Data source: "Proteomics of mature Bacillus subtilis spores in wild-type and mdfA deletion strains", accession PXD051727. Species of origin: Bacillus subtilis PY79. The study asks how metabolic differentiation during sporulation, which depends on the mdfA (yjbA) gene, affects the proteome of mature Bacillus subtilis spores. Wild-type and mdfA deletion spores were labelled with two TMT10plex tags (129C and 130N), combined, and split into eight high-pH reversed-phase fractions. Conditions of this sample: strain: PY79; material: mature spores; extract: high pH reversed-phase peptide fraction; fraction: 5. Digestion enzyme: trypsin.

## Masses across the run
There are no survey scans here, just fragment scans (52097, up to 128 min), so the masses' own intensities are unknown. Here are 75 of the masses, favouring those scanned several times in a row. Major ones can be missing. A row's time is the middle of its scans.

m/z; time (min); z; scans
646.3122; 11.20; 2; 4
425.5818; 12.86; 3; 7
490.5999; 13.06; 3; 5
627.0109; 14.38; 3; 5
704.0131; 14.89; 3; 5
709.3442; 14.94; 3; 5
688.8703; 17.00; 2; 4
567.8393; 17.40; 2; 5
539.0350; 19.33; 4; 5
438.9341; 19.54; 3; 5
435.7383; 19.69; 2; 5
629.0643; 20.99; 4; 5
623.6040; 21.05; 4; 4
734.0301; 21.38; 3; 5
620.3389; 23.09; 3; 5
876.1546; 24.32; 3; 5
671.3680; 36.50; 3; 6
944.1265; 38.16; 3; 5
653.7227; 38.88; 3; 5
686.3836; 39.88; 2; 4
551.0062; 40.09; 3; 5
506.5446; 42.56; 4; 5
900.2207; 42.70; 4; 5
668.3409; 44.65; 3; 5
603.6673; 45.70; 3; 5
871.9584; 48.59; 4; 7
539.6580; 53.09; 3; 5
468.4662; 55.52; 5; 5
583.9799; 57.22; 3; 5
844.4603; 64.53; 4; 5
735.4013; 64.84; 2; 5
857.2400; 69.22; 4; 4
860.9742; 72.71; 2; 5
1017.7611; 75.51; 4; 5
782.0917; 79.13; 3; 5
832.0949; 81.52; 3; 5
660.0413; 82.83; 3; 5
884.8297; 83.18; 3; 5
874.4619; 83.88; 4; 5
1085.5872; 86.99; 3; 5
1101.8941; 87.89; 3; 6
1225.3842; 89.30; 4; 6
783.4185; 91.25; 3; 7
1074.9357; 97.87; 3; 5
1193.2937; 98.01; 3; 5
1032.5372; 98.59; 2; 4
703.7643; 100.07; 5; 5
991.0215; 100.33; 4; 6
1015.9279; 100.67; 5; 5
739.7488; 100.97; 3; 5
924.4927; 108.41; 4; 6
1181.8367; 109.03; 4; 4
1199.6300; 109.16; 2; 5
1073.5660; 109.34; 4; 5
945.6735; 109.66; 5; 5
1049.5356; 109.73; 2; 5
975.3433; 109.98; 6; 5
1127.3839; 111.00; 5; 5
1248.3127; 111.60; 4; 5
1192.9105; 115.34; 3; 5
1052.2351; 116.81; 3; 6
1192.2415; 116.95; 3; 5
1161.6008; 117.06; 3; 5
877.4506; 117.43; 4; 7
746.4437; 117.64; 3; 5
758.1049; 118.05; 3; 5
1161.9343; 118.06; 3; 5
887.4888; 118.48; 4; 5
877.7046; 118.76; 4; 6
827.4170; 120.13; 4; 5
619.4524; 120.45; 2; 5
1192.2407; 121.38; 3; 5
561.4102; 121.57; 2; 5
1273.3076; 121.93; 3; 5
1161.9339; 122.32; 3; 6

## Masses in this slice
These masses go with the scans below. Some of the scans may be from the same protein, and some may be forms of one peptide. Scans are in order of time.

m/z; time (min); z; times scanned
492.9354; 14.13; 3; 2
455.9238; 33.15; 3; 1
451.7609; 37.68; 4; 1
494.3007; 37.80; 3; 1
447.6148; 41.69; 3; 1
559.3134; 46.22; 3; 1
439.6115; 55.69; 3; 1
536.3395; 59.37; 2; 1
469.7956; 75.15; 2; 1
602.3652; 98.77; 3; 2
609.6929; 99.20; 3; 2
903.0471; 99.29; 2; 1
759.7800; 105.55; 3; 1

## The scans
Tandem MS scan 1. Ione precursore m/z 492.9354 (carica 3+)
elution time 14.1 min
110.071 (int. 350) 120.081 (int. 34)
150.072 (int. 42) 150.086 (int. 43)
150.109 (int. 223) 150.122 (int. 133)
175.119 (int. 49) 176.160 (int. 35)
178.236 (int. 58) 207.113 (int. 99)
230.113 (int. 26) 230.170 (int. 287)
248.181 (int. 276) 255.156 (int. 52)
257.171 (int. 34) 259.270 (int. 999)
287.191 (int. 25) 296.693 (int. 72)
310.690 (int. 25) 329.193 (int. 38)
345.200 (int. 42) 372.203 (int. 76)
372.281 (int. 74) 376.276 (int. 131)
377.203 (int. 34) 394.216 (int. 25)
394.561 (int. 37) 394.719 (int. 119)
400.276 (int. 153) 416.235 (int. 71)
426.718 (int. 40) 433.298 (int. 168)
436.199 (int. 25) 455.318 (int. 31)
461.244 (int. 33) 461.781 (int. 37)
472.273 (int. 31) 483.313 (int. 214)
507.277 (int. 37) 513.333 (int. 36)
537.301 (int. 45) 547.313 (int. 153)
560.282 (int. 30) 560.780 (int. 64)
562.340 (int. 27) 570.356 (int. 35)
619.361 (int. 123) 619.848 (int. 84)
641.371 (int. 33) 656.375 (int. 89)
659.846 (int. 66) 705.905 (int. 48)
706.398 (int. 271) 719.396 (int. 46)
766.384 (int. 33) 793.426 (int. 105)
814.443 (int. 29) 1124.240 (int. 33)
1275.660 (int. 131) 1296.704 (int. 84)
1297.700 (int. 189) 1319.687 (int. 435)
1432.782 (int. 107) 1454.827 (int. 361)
Candidates, best first:
1. (tmt)-GIM(ox)HSSGEGK(tmt) (0.99)
Peak assignments:
376.276 → y1
433.298 → y2
562.340 → y3
619.361 → y4
706.398 → y5
793.426 → y6
287.191 → b1
400.276 → b2
547.313 → b3
483.313 → b3-CH4SO
377.203 → b5-H2O^2
372.281 → a2
110.071 → imm. H
230.170 → intact tag

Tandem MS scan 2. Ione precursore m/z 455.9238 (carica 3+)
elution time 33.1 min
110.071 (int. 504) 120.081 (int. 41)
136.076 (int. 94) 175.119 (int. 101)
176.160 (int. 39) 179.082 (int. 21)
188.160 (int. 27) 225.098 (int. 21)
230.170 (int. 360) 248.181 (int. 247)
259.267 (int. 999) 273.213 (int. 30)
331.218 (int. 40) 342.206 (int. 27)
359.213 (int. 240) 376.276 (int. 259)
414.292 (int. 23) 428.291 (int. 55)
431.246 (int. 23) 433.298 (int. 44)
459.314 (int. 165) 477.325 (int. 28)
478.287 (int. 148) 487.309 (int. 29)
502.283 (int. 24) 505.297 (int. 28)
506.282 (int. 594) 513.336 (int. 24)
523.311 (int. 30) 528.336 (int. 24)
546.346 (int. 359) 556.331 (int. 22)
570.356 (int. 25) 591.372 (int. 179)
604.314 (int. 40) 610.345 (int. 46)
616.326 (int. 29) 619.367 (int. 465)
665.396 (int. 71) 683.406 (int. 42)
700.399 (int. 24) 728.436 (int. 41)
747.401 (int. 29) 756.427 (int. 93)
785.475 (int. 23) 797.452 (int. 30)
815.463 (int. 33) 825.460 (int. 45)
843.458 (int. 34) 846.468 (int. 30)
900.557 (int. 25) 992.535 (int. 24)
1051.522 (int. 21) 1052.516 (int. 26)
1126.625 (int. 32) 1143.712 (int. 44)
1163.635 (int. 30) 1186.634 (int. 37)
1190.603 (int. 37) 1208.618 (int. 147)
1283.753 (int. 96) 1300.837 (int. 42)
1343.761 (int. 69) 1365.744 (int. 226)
Candidates, best first:
1. (tmt)-EFIHSM(ox)K(tmt) (0.99)
Peak assignments:
376.276 → y1
523.311 → y2
610.345 → y3
747.401 → y4
359.213 → b1
506.282 → b2
619.367 → b3
756.427 → b4
843.458 → b5
459.314 → y2-CH4SO
546.346 → y3-CH4SO
683.406 → y4-CH4SO
331.218 → a1
478.287 → a2
591.372 → a3
728.436 → a4
815.463 → a5
225.098 → internal HS
110.071 → imm. H
120.081 → imm. F
230.170 → intact tag

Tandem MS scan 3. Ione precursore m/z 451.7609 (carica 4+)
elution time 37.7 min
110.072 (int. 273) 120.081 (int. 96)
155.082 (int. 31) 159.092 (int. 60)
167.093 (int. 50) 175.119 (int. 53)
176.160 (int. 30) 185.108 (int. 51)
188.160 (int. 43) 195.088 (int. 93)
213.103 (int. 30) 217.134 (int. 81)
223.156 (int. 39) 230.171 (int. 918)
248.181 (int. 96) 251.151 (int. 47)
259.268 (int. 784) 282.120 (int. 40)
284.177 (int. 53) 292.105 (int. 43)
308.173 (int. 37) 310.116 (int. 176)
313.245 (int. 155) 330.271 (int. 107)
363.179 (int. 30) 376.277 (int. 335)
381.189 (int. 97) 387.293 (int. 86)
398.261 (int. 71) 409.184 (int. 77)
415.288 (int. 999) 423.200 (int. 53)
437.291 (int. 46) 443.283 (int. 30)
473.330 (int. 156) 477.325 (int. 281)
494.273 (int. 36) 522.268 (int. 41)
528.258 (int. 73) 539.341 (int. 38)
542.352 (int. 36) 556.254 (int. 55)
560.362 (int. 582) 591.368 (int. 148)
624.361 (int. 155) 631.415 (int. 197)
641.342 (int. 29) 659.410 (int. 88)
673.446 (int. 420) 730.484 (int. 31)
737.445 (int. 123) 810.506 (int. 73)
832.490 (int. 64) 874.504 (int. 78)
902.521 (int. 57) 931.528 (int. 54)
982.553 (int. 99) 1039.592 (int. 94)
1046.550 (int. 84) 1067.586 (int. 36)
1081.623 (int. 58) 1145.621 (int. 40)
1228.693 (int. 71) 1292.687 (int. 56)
Candidates, best first:
1. (tmt)-KGPFVDGHLM(ox)TK(tmt) (0.70)
2. K(tmt)GPFVDGHLM(ox)TK(tmt) (0.30)
Peak assignments for the leading candidate:
376.277 → y1
477.325 → y2
624.361 → y3
737.445 → y4
874.504 → y5
931.528 → y6
1046.550 → y7
1145.621 → y8
1292.687 → y9
415.288 → b2
659.410 → b4
1067.586 → b8
560.362 → y3-CH4SO
673.446 → y4-CH4SO
810.506 → y5-CH4SO
982.553 → y7-CH4SO
1081.623 → y8-CH4SO
1228.693 → y9-CH4SO
398.261 → b2-NH3
330.271 → a1
387.293 → a2
631.415 → a4
1039.592 → a8
902.521 → prec^2
308.173 → internal GHL
310.116 → internal DGH
409.184 → internal VDGH
423.200 → internal DGHL
110.072 → imm. H
120.081 → imm. F
230.171 → intact tag

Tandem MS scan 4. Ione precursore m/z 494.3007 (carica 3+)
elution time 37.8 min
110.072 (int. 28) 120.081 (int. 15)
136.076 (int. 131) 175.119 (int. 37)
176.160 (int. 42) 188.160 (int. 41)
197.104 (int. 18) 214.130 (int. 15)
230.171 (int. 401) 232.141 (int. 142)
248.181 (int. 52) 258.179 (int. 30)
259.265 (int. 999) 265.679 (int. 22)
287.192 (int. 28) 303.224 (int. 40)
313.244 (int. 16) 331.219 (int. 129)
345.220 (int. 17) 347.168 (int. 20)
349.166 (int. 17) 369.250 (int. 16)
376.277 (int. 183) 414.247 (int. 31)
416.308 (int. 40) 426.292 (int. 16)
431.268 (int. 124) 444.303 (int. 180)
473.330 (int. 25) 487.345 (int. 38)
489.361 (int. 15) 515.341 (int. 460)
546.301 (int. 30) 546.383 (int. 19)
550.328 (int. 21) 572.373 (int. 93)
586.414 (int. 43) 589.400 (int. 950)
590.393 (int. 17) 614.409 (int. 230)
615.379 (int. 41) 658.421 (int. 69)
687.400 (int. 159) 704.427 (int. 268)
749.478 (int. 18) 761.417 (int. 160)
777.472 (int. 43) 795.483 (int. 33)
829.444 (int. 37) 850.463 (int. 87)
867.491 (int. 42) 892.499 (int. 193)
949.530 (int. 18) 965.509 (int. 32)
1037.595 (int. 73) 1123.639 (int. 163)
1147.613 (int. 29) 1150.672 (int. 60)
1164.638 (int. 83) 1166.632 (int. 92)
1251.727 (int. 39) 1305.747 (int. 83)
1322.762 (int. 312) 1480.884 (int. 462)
Candidates, best first:
1. (tmt)-TIAVYDGRK(tmt) (0.99)
Peak assignments:
376.277 → y1
589.400 → y3
704.427 → y4
867.491 → y5
1037.595 → y7
1150.672 → y8
331.219 → b1
444.303 → b2
515.341 → b3
614.409 → b4
777.472 → b5
892.499 → b6
258.179 → y2-NH3^2
572.373 → y3-NH3
687.400 → y4-NH3
850.463 → y5-NH3
426.292 → b2-H2O
303.224 → a1
416.308 → a2
487.345 → a3
586.414 → a4
749.478 → a5
1480.884 → prec
214.130 → internal GR
136.076 → imm. Y
230.171 → intact tag

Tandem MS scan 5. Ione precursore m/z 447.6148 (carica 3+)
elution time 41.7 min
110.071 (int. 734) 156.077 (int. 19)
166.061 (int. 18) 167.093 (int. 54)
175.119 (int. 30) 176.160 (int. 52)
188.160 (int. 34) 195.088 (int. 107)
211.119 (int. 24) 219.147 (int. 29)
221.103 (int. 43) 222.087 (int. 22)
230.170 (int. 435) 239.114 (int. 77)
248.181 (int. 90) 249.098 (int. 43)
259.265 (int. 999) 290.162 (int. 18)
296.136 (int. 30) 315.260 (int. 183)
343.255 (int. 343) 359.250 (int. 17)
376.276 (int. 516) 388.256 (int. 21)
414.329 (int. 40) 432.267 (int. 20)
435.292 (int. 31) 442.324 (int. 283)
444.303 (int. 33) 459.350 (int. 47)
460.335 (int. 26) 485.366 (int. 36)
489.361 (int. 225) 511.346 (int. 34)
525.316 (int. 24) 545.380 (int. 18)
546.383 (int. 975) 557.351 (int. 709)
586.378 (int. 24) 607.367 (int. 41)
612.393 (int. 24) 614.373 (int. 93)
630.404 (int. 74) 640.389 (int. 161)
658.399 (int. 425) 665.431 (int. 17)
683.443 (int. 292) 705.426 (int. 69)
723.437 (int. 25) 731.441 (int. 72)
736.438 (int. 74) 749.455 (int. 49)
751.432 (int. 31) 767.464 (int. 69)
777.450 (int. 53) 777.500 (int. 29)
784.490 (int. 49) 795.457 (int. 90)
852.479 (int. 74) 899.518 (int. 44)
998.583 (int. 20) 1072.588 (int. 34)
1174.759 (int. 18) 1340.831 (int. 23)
Candidates, best first:
1. (tmt)-IVN(deam)THGIK(tmt) (0.99)
Peak assignments:
376.276 → y1
489.361 → y2
546.383 → y3
683.443 → y4
784.490 → y5
899.518 → y6
998.583 → y7
343.255 → b1
442.324 → b2
557.351 → b3
658.399 → b4
795.457 → b5
852.479 → b6
359.250 → y1-NH3
665.431 → y4-H2O
767.464 → y5-NH3
640.389 → b4-H2O
777.450 → b5-H2O
315.260 → a1
414.329 → a2
630.404 → a4
1340.831 → prec
167.093 → internal HG-CO
195.088 → internal HG
211.119 → internal TH-CO
221.103 → internal TH-H2O
239.114 → internal TH
296.136 → internal THG
110.071 → imm. H
230.170 → intact tag

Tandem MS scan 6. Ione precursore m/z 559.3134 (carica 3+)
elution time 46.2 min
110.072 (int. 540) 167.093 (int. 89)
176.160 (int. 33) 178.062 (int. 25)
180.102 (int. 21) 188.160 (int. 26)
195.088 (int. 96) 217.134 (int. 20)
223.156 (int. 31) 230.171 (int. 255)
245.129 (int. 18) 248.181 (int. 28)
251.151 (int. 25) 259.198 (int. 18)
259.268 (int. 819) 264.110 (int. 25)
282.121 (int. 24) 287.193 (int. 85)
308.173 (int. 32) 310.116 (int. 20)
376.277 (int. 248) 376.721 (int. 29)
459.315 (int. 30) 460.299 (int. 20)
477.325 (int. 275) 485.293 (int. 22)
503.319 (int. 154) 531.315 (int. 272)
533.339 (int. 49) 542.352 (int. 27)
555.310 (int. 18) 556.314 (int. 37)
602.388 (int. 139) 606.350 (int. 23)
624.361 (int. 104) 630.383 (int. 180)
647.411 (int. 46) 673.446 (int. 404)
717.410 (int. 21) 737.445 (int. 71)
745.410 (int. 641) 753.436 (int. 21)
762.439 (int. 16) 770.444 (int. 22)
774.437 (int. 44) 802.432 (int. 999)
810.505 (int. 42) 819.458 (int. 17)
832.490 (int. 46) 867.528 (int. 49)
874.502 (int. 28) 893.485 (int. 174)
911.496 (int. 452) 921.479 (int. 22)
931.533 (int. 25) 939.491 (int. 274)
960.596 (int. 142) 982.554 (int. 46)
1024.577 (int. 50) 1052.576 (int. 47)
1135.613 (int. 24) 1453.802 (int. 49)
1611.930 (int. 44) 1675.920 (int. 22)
Candidates, best first:
1. (tmt)-GPFVDGHLM(ox)TK(tmt) (0.99)
Peak assignments:
376.277 → y1
477.325 → y2
624.361 → y3
737.445 → y4
874.502 → y5
931.533 → y6
287.193 → b1
531.315 → b3
630.383 → b4
745.410 → b5
802.432 → b6
939.491 → b7
1052.576 → b8
459.315 → y2-H2O
460.299 → y2-NH3
606.350 → y3-H2O
673.446 → y4-CH4SO
810.505 → y5-CH4SO
867.528 → y6-CH4SO
982.554 → y7-CH4SO
921.479 → b7-H2O
1135.613 → b9-CH4SO
259.198 → a1
503.319 → a3
602.388 → a4
774.437 → a6
911.496 → a7
1024.577 → a8
1675.920 → prec
167.093 → internal GH-CO
195.088 → internal GH
217.134 → internal PF-CO
223.156 → internal HL-CO
245.129 → internal PF
251.151 → internal HL
308.173 → internal GHL
310.116 → internal DGH
110.072 → imm. H
230.171 → intact tag

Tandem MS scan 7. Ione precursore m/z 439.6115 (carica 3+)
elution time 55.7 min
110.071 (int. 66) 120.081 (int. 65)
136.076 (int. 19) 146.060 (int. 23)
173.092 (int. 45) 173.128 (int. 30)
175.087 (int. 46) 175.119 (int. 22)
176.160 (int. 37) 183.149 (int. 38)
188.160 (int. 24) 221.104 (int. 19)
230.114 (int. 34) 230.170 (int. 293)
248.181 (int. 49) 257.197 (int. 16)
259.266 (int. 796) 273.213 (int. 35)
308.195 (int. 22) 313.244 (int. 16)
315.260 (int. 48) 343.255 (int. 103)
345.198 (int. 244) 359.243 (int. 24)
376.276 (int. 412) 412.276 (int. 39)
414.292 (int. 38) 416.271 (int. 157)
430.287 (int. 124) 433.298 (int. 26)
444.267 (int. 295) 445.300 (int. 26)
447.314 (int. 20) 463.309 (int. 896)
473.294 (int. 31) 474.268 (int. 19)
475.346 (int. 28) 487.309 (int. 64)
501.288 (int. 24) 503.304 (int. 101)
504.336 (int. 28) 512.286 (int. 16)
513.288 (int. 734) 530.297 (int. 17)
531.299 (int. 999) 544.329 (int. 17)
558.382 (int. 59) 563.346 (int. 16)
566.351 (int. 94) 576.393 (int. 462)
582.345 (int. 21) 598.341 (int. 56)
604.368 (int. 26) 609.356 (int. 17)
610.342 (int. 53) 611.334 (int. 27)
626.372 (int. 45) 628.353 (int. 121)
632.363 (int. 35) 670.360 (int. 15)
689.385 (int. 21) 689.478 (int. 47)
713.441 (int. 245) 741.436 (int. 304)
Candidates, best first:
1. (tmt)-DVSPLLSK(tmt) (0.99)
Peak assignments:
376.276 → y1
463.309 → y2
576.393 → y3
689.478 → y4
345.198 → b1
444.267 → b2
531.299 → b3
628.353 → b4
741.436 → b5
445.300 → y2-H2O
558.382 → y3-H2O
513.288 → b3-H2O
610.342 → b4-H2O
416.271 → a2
503.304 → a3
713.441 → a5
230.170 → intact tag

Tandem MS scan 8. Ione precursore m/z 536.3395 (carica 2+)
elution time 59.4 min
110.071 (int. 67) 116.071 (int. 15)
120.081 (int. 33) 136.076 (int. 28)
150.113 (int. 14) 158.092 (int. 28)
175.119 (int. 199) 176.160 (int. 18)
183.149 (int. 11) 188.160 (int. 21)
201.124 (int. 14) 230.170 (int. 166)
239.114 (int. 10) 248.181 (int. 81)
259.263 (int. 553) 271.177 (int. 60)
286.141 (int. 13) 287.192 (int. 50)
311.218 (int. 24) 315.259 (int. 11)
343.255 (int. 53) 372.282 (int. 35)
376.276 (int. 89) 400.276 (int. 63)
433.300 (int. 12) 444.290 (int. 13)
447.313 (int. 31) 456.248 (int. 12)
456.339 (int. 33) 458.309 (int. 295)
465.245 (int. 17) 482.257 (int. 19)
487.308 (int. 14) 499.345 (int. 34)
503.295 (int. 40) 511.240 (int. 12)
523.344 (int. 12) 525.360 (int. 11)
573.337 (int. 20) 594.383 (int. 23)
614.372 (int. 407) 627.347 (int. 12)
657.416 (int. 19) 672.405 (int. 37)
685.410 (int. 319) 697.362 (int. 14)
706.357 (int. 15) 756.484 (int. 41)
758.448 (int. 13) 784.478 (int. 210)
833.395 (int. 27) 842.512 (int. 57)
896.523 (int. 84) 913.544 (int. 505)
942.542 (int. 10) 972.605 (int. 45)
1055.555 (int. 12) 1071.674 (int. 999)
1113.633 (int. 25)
Candidates, best first:
1. (tmt)-GIVDAVLR (0.99)
Peak assignments:
175.119 → y1
458.309 → y4
573.337 → y5
672.405 → y6
287.192 → b1
400.276 → b2
499.345 → b3
614.372 → b4
685.410 → b5
784.478 → b6
158.092 → y1-NH3
271.177 → y2-NH3
372.282 → a2
657.416 → a5
756.484 → a6
1071.674 → prec
286.141 → internal VDA
230.170 → intact tag

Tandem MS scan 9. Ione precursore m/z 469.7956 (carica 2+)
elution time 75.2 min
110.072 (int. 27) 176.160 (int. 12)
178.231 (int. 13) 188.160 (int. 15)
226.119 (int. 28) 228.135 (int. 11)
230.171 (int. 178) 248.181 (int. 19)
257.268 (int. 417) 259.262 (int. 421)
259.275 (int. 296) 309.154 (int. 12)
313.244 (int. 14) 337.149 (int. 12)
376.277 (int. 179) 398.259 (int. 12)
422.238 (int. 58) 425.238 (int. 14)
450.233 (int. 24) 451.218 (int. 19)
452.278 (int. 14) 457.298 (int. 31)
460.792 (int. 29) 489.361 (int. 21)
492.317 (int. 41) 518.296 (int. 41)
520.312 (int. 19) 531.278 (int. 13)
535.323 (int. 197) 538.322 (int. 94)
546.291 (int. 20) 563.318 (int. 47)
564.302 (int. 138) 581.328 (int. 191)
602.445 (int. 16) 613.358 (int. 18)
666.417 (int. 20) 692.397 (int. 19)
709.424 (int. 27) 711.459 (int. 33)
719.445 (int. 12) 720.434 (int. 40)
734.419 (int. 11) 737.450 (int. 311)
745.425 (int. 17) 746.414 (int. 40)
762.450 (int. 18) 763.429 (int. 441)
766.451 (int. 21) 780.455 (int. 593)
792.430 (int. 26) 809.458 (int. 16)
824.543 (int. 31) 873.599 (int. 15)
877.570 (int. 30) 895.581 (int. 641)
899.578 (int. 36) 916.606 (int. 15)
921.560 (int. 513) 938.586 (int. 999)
Candidates, best first: no peptide assigned

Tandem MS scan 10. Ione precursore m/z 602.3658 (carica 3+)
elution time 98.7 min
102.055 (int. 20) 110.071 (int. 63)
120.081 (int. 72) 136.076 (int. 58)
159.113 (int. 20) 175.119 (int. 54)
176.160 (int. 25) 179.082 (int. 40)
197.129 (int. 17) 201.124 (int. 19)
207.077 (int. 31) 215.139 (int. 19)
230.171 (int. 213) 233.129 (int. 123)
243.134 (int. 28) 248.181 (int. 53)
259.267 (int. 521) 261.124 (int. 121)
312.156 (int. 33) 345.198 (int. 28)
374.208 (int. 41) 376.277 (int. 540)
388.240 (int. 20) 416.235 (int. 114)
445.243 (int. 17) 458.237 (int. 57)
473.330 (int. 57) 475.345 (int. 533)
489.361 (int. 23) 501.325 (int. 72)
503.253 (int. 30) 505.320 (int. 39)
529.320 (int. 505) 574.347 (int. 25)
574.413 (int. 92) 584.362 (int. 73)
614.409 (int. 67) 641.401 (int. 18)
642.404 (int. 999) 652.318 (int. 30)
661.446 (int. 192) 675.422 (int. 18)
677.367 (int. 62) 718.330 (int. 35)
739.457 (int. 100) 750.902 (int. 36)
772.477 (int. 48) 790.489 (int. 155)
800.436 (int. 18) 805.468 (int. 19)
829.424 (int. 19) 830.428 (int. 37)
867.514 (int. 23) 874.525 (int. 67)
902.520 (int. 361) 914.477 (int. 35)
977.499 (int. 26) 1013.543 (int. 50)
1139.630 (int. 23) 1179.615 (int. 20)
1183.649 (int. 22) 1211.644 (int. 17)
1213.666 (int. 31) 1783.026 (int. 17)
Candidates, best first:
1. (tmt)-DALIPYIESVVK(tmt) (0.99)
Peak assignments:
376.277 → y1
475.345 → y2
574.413 → y3
661.446 → y4
790.489 → y5
345.198 → b1
416.235 → b2
529.320 → b3
642.404 → b4
739.457 → b5
902.520 → b6
772.477 → y5-H2O
1213.666 → b9-H2O
388.240 → a2
501.325 → a3
614.409 → a4
874.525 → a6
215.139 → internal IE-CO
233.129 → internal PY-CO
243.134 → internal IE
261.124 → internal PY
374.208 → internal IPY
503.253 → internal PYIE
102.055 → imm. E
136.076 → imm. Y
230.171 → intact tag

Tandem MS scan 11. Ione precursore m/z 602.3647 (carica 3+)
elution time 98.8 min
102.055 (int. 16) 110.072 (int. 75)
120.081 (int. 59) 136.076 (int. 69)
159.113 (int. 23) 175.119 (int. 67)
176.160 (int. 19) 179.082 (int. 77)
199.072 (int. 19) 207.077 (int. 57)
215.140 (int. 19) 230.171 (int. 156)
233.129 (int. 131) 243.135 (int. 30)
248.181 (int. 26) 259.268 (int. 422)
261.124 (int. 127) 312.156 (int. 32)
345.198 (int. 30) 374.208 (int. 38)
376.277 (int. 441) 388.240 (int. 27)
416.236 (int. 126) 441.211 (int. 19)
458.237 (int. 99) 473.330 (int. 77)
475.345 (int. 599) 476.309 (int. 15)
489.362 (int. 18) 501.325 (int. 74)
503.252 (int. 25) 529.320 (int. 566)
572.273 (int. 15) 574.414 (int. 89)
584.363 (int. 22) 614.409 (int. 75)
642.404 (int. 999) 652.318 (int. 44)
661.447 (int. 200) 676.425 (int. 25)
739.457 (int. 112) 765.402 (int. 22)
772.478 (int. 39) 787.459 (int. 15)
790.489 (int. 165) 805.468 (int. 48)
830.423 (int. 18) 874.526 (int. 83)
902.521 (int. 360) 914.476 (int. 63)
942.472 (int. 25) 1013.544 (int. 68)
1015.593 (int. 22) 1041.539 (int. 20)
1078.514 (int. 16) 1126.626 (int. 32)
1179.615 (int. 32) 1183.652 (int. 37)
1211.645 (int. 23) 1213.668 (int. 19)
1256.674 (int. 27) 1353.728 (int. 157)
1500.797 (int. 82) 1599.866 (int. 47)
Same precursor as scan 10 and at about the same time. Recurring here: scan 10's b4, b5, b6, y1, y2, y3, y4 and y5.
Candidates, best first:
1. (tmt)-DALIPYIESVVK(tmt) (0.99)
Peak assignments:
376.277 → y1
475.345 → y2
574.414 → y3
661.447 → y4
790.489 → y5
345.198 → b1
416.236 → b2
529.320 → b3
642.404 → b4
739.457 → b5
902.521 → b6
772.478 → y5-H2O
1213.668 → b9-H2O
388.240 → a2
501.325 → a3
614.409 → a4
874.526 → a6
215.140 → internal IE-CO
233.129 → internal PY-CO
243.135 → internal IE
261.124 → internal PY
374.208 → internal IPY
503.252 → internal PYIE
102.055 → imm. E
136.076 → imm. Y
230.171 → intact tag

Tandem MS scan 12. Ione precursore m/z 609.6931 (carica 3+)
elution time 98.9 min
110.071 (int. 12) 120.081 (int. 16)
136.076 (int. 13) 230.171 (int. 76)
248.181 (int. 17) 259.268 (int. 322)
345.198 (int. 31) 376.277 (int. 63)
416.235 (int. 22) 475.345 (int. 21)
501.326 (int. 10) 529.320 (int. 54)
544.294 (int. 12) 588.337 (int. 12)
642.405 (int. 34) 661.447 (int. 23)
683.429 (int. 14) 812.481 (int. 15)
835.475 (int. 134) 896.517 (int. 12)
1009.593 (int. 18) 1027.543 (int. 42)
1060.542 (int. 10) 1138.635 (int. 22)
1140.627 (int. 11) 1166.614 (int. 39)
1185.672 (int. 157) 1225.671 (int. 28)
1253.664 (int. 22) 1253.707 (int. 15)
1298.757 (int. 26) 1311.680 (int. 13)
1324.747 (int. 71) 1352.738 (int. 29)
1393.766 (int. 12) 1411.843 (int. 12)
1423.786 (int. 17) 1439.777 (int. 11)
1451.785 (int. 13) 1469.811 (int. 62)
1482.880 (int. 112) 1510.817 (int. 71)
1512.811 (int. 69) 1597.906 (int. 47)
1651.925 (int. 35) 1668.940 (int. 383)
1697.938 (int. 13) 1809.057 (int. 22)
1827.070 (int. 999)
Compared with scan 10, this peptide measures about 21.98 Da heavier. The peaks in common include scan 10's b1, b2, b3, b4, y1, y2 and y4.
Candidates, best first:
1. (tmt)-DALIPYIESVVK(tmt) plus a sodium ion in place of a proton (+21.982 Da), site not determined (0.90)
Peak assignments:
376.277 → y1
475.345 → y2
661.447 → y4
1185.672 → y8
1298.757 → y9
1411.843 → y10
1482.880 → y11
345.198 → b1
416.235 → b2
529.320 → b3
642.405 → b4
1253.664 → b9
1352.738 → b10
501.326 → a3
1225.671 → a9
1827.070 → prec
136.076 → imm. Y
230.171 → intact tag

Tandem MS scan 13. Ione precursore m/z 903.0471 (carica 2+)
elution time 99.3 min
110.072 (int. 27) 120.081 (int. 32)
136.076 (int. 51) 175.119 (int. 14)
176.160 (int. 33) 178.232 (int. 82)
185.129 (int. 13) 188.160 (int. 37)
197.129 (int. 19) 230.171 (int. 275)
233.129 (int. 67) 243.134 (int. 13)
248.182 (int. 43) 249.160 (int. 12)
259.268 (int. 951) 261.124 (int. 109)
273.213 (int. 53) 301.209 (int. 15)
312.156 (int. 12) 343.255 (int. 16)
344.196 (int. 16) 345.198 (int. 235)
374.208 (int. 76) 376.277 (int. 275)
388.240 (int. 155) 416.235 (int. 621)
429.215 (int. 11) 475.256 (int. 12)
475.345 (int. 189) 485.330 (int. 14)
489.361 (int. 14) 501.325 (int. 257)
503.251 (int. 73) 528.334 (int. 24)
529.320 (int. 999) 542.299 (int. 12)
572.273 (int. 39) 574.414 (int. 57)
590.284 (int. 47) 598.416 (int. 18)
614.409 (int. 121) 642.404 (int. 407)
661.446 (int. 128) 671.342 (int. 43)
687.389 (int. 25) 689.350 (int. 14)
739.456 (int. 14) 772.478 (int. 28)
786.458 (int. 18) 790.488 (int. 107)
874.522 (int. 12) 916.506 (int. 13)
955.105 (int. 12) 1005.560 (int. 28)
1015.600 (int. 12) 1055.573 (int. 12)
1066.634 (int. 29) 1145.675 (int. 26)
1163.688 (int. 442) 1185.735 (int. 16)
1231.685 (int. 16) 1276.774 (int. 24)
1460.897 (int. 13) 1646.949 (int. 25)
Same neutral mass as scan 10, in a different charge state. Recurring here: scan 10's b3, b4, b5, y1, y2, y3, y4 and y5.
Candidates, best first:
1. (tmt)-DALIPYIESVVK(tmt) (0.99)
Peak assignments:
376.277 → y1
475.345 → y2
574.414 → y3
661.446 → y4
790.488 → y5
1066.634 → y7
1163.688 → y8
1276.774 → y9
1460.897 → y11
345.198 → b1
416.235 → b2
529.320 → b3
642.404 → b4
739.456 → b5
1015.600 → b7
1231.685 → b9
772.478 → y5-H2O
1145.675 → y8-H2O
388.240 → a2
501.325 → a3
614.409 → a4
185.129 → internal AL
233.129 → internal PY-CO
243.134 → internal IE
261.124 → internal PY
374.208 → internal IPY
503.251 → internal PYIE
590.284 → internal PYIES
689.350 → internal PYIESV
136.076 → imm. Y
230.171 → intact tag

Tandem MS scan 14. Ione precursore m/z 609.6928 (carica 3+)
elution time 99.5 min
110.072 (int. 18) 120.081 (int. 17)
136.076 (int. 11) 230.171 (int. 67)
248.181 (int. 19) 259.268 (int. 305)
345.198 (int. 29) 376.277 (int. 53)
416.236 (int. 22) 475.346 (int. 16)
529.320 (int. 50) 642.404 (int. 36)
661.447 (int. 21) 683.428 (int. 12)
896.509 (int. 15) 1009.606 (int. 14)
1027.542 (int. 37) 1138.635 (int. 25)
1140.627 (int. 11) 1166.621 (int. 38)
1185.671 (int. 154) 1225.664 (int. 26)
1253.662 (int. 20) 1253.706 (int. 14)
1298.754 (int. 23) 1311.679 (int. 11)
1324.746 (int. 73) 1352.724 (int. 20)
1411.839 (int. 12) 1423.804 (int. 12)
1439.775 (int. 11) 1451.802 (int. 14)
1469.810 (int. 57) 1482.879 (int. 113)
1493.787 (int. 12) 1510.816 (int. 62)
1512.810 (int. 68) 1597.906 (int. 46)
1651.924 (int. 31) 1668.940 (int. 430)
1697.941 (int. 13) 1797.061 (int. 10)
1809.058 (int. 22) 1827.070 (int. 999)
The same precursor as scan 12. The peaks in common include scan 12's b10, y1, y2, y4, y8, y9, y10 and y11.
Candidates, best first:
1. (tmt)-DALIPYIESVVK(tmt) plus a sodium ion in place of a proton (+21.982 Da), site not determined (0.90)
Peak assignments:
376.277 → y1
475.346 → y2
661.447 → y4
1185.671 → y8
1298.754 → y9
1411.839 → y10
1482.879 → y11
345.198 → b1
416.236 → b2
529.320 → b3
642.404 → b4
1166.621 → b8
1253.662 → b9
1352.724 → b10
1451.802 → b11
1138.635 → a8
1225.664 → a9
1423.804 → a11
1827.070 → prec
136.076 → imm. Y
230.171 → intact tag

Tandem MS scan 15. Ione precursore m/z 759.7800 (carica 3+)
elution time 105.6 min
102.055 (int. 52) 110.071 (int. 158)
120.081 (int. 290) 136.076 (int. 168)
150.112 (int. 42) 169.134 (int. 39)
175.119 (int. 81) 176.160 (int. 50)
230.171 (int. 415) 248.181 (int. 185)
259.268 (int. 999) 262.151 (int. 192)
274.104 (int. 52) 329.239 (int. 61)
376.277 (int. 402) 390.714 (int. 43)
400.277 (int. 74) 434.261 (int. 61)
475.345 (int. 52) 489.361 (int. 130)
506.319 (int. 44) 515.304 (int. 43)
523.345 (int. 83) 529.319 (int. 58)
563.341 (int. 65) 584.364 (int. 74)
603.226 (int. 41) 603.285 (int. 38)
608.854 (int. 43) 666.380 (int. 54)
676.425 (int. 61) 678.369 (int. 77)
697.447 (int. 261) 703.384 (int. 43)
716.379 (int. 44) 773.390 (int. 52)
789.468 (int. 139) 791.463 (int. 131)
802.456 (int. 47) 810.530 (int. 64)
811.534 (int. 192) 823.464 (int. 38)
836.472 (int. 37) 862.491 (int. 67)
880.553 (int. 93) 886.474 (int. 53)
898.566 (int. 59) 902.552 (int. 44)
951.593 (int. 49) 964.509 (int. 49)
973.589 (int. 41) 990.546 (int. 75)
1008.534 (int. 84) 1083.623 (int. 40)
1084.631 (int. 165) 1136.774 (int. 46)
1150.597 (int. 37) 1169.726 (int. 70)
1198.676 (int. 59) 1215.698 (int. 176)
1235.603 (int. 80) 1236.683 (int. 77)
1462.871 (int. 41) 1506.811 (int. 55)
Candidates, best first: no reliable match
Some peaks fit a peptide that may have been co-isolated: (tmt)-VAPSILSADFAALGNEIK(tmt) (3+), giving y1 376.277, b2 400.277, y2 489.361, b4 584.364, b5 697.447, y5 789.468, b6 810.530, y6 902.552, y7 973.589, b9 1083.623

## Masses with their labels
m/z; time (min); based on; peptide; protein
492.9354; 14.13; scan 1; (tmt)-GIM(ox)HSSGEGK(tmt); yqeC
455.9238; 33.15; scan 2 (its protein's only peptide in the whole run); (tmt)-EFIHSM(ox)K(tmt); ybyB (rests on one peptide)
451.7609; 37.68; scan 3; (tmt)-KGPFVDGHLM(ox)TK(tmt) (site uncertain); rpsS
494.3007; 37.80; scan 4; (tmt)-TIAVYDGRK(tmt); rpsS
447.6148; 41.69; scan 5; (tmt)-IVN(deam)THGIK(tmt); rimM
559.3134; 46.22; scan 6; (tmt)-GPFVDGHLM(ox)TK(tmt); rpsS
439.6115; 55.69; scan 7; (tmt)-DVSPLLSK(tmt); yqeC
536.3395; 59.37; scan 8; (tmt)-GIVDAVLR; yqeC
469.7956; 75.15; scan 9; not assigned; -
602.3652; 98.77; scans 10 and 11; (tmt)-DALIPYIESVVK(tmt); rimM
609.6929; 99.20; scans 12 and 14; (tmt)-DALIPYIESVVK(tmt) plus a sodium ion in place of a proton (+21.982 Da), site not determined; rimM
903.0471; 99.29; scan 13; (tmt)-DALIPYIESVVK(tmt); rimM
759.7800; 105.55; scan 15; not assigned; -

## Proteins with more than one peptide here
- Scans 1, 7 and 8: 3 peptides of Putative 6-phosphogluconate dehydrogenase YqeC (yqeC, P54448). These scans cover residues 70-85 and 236-245 of its 297 residues.
- Scans 3, 4 and 6: 3 peptides of Small ribosomal subunit protein uS19 (rpsS, P21476). These scans cover residues 7-18 and 48-56 of its 92 residues.
- Scans 5, 10, 11, 12, 13 and 14: 2 peptides of Ribosome maturation factor RimM (rimM, O31740). These scans cover residues 11-18 and 143-154 of its 174 residues.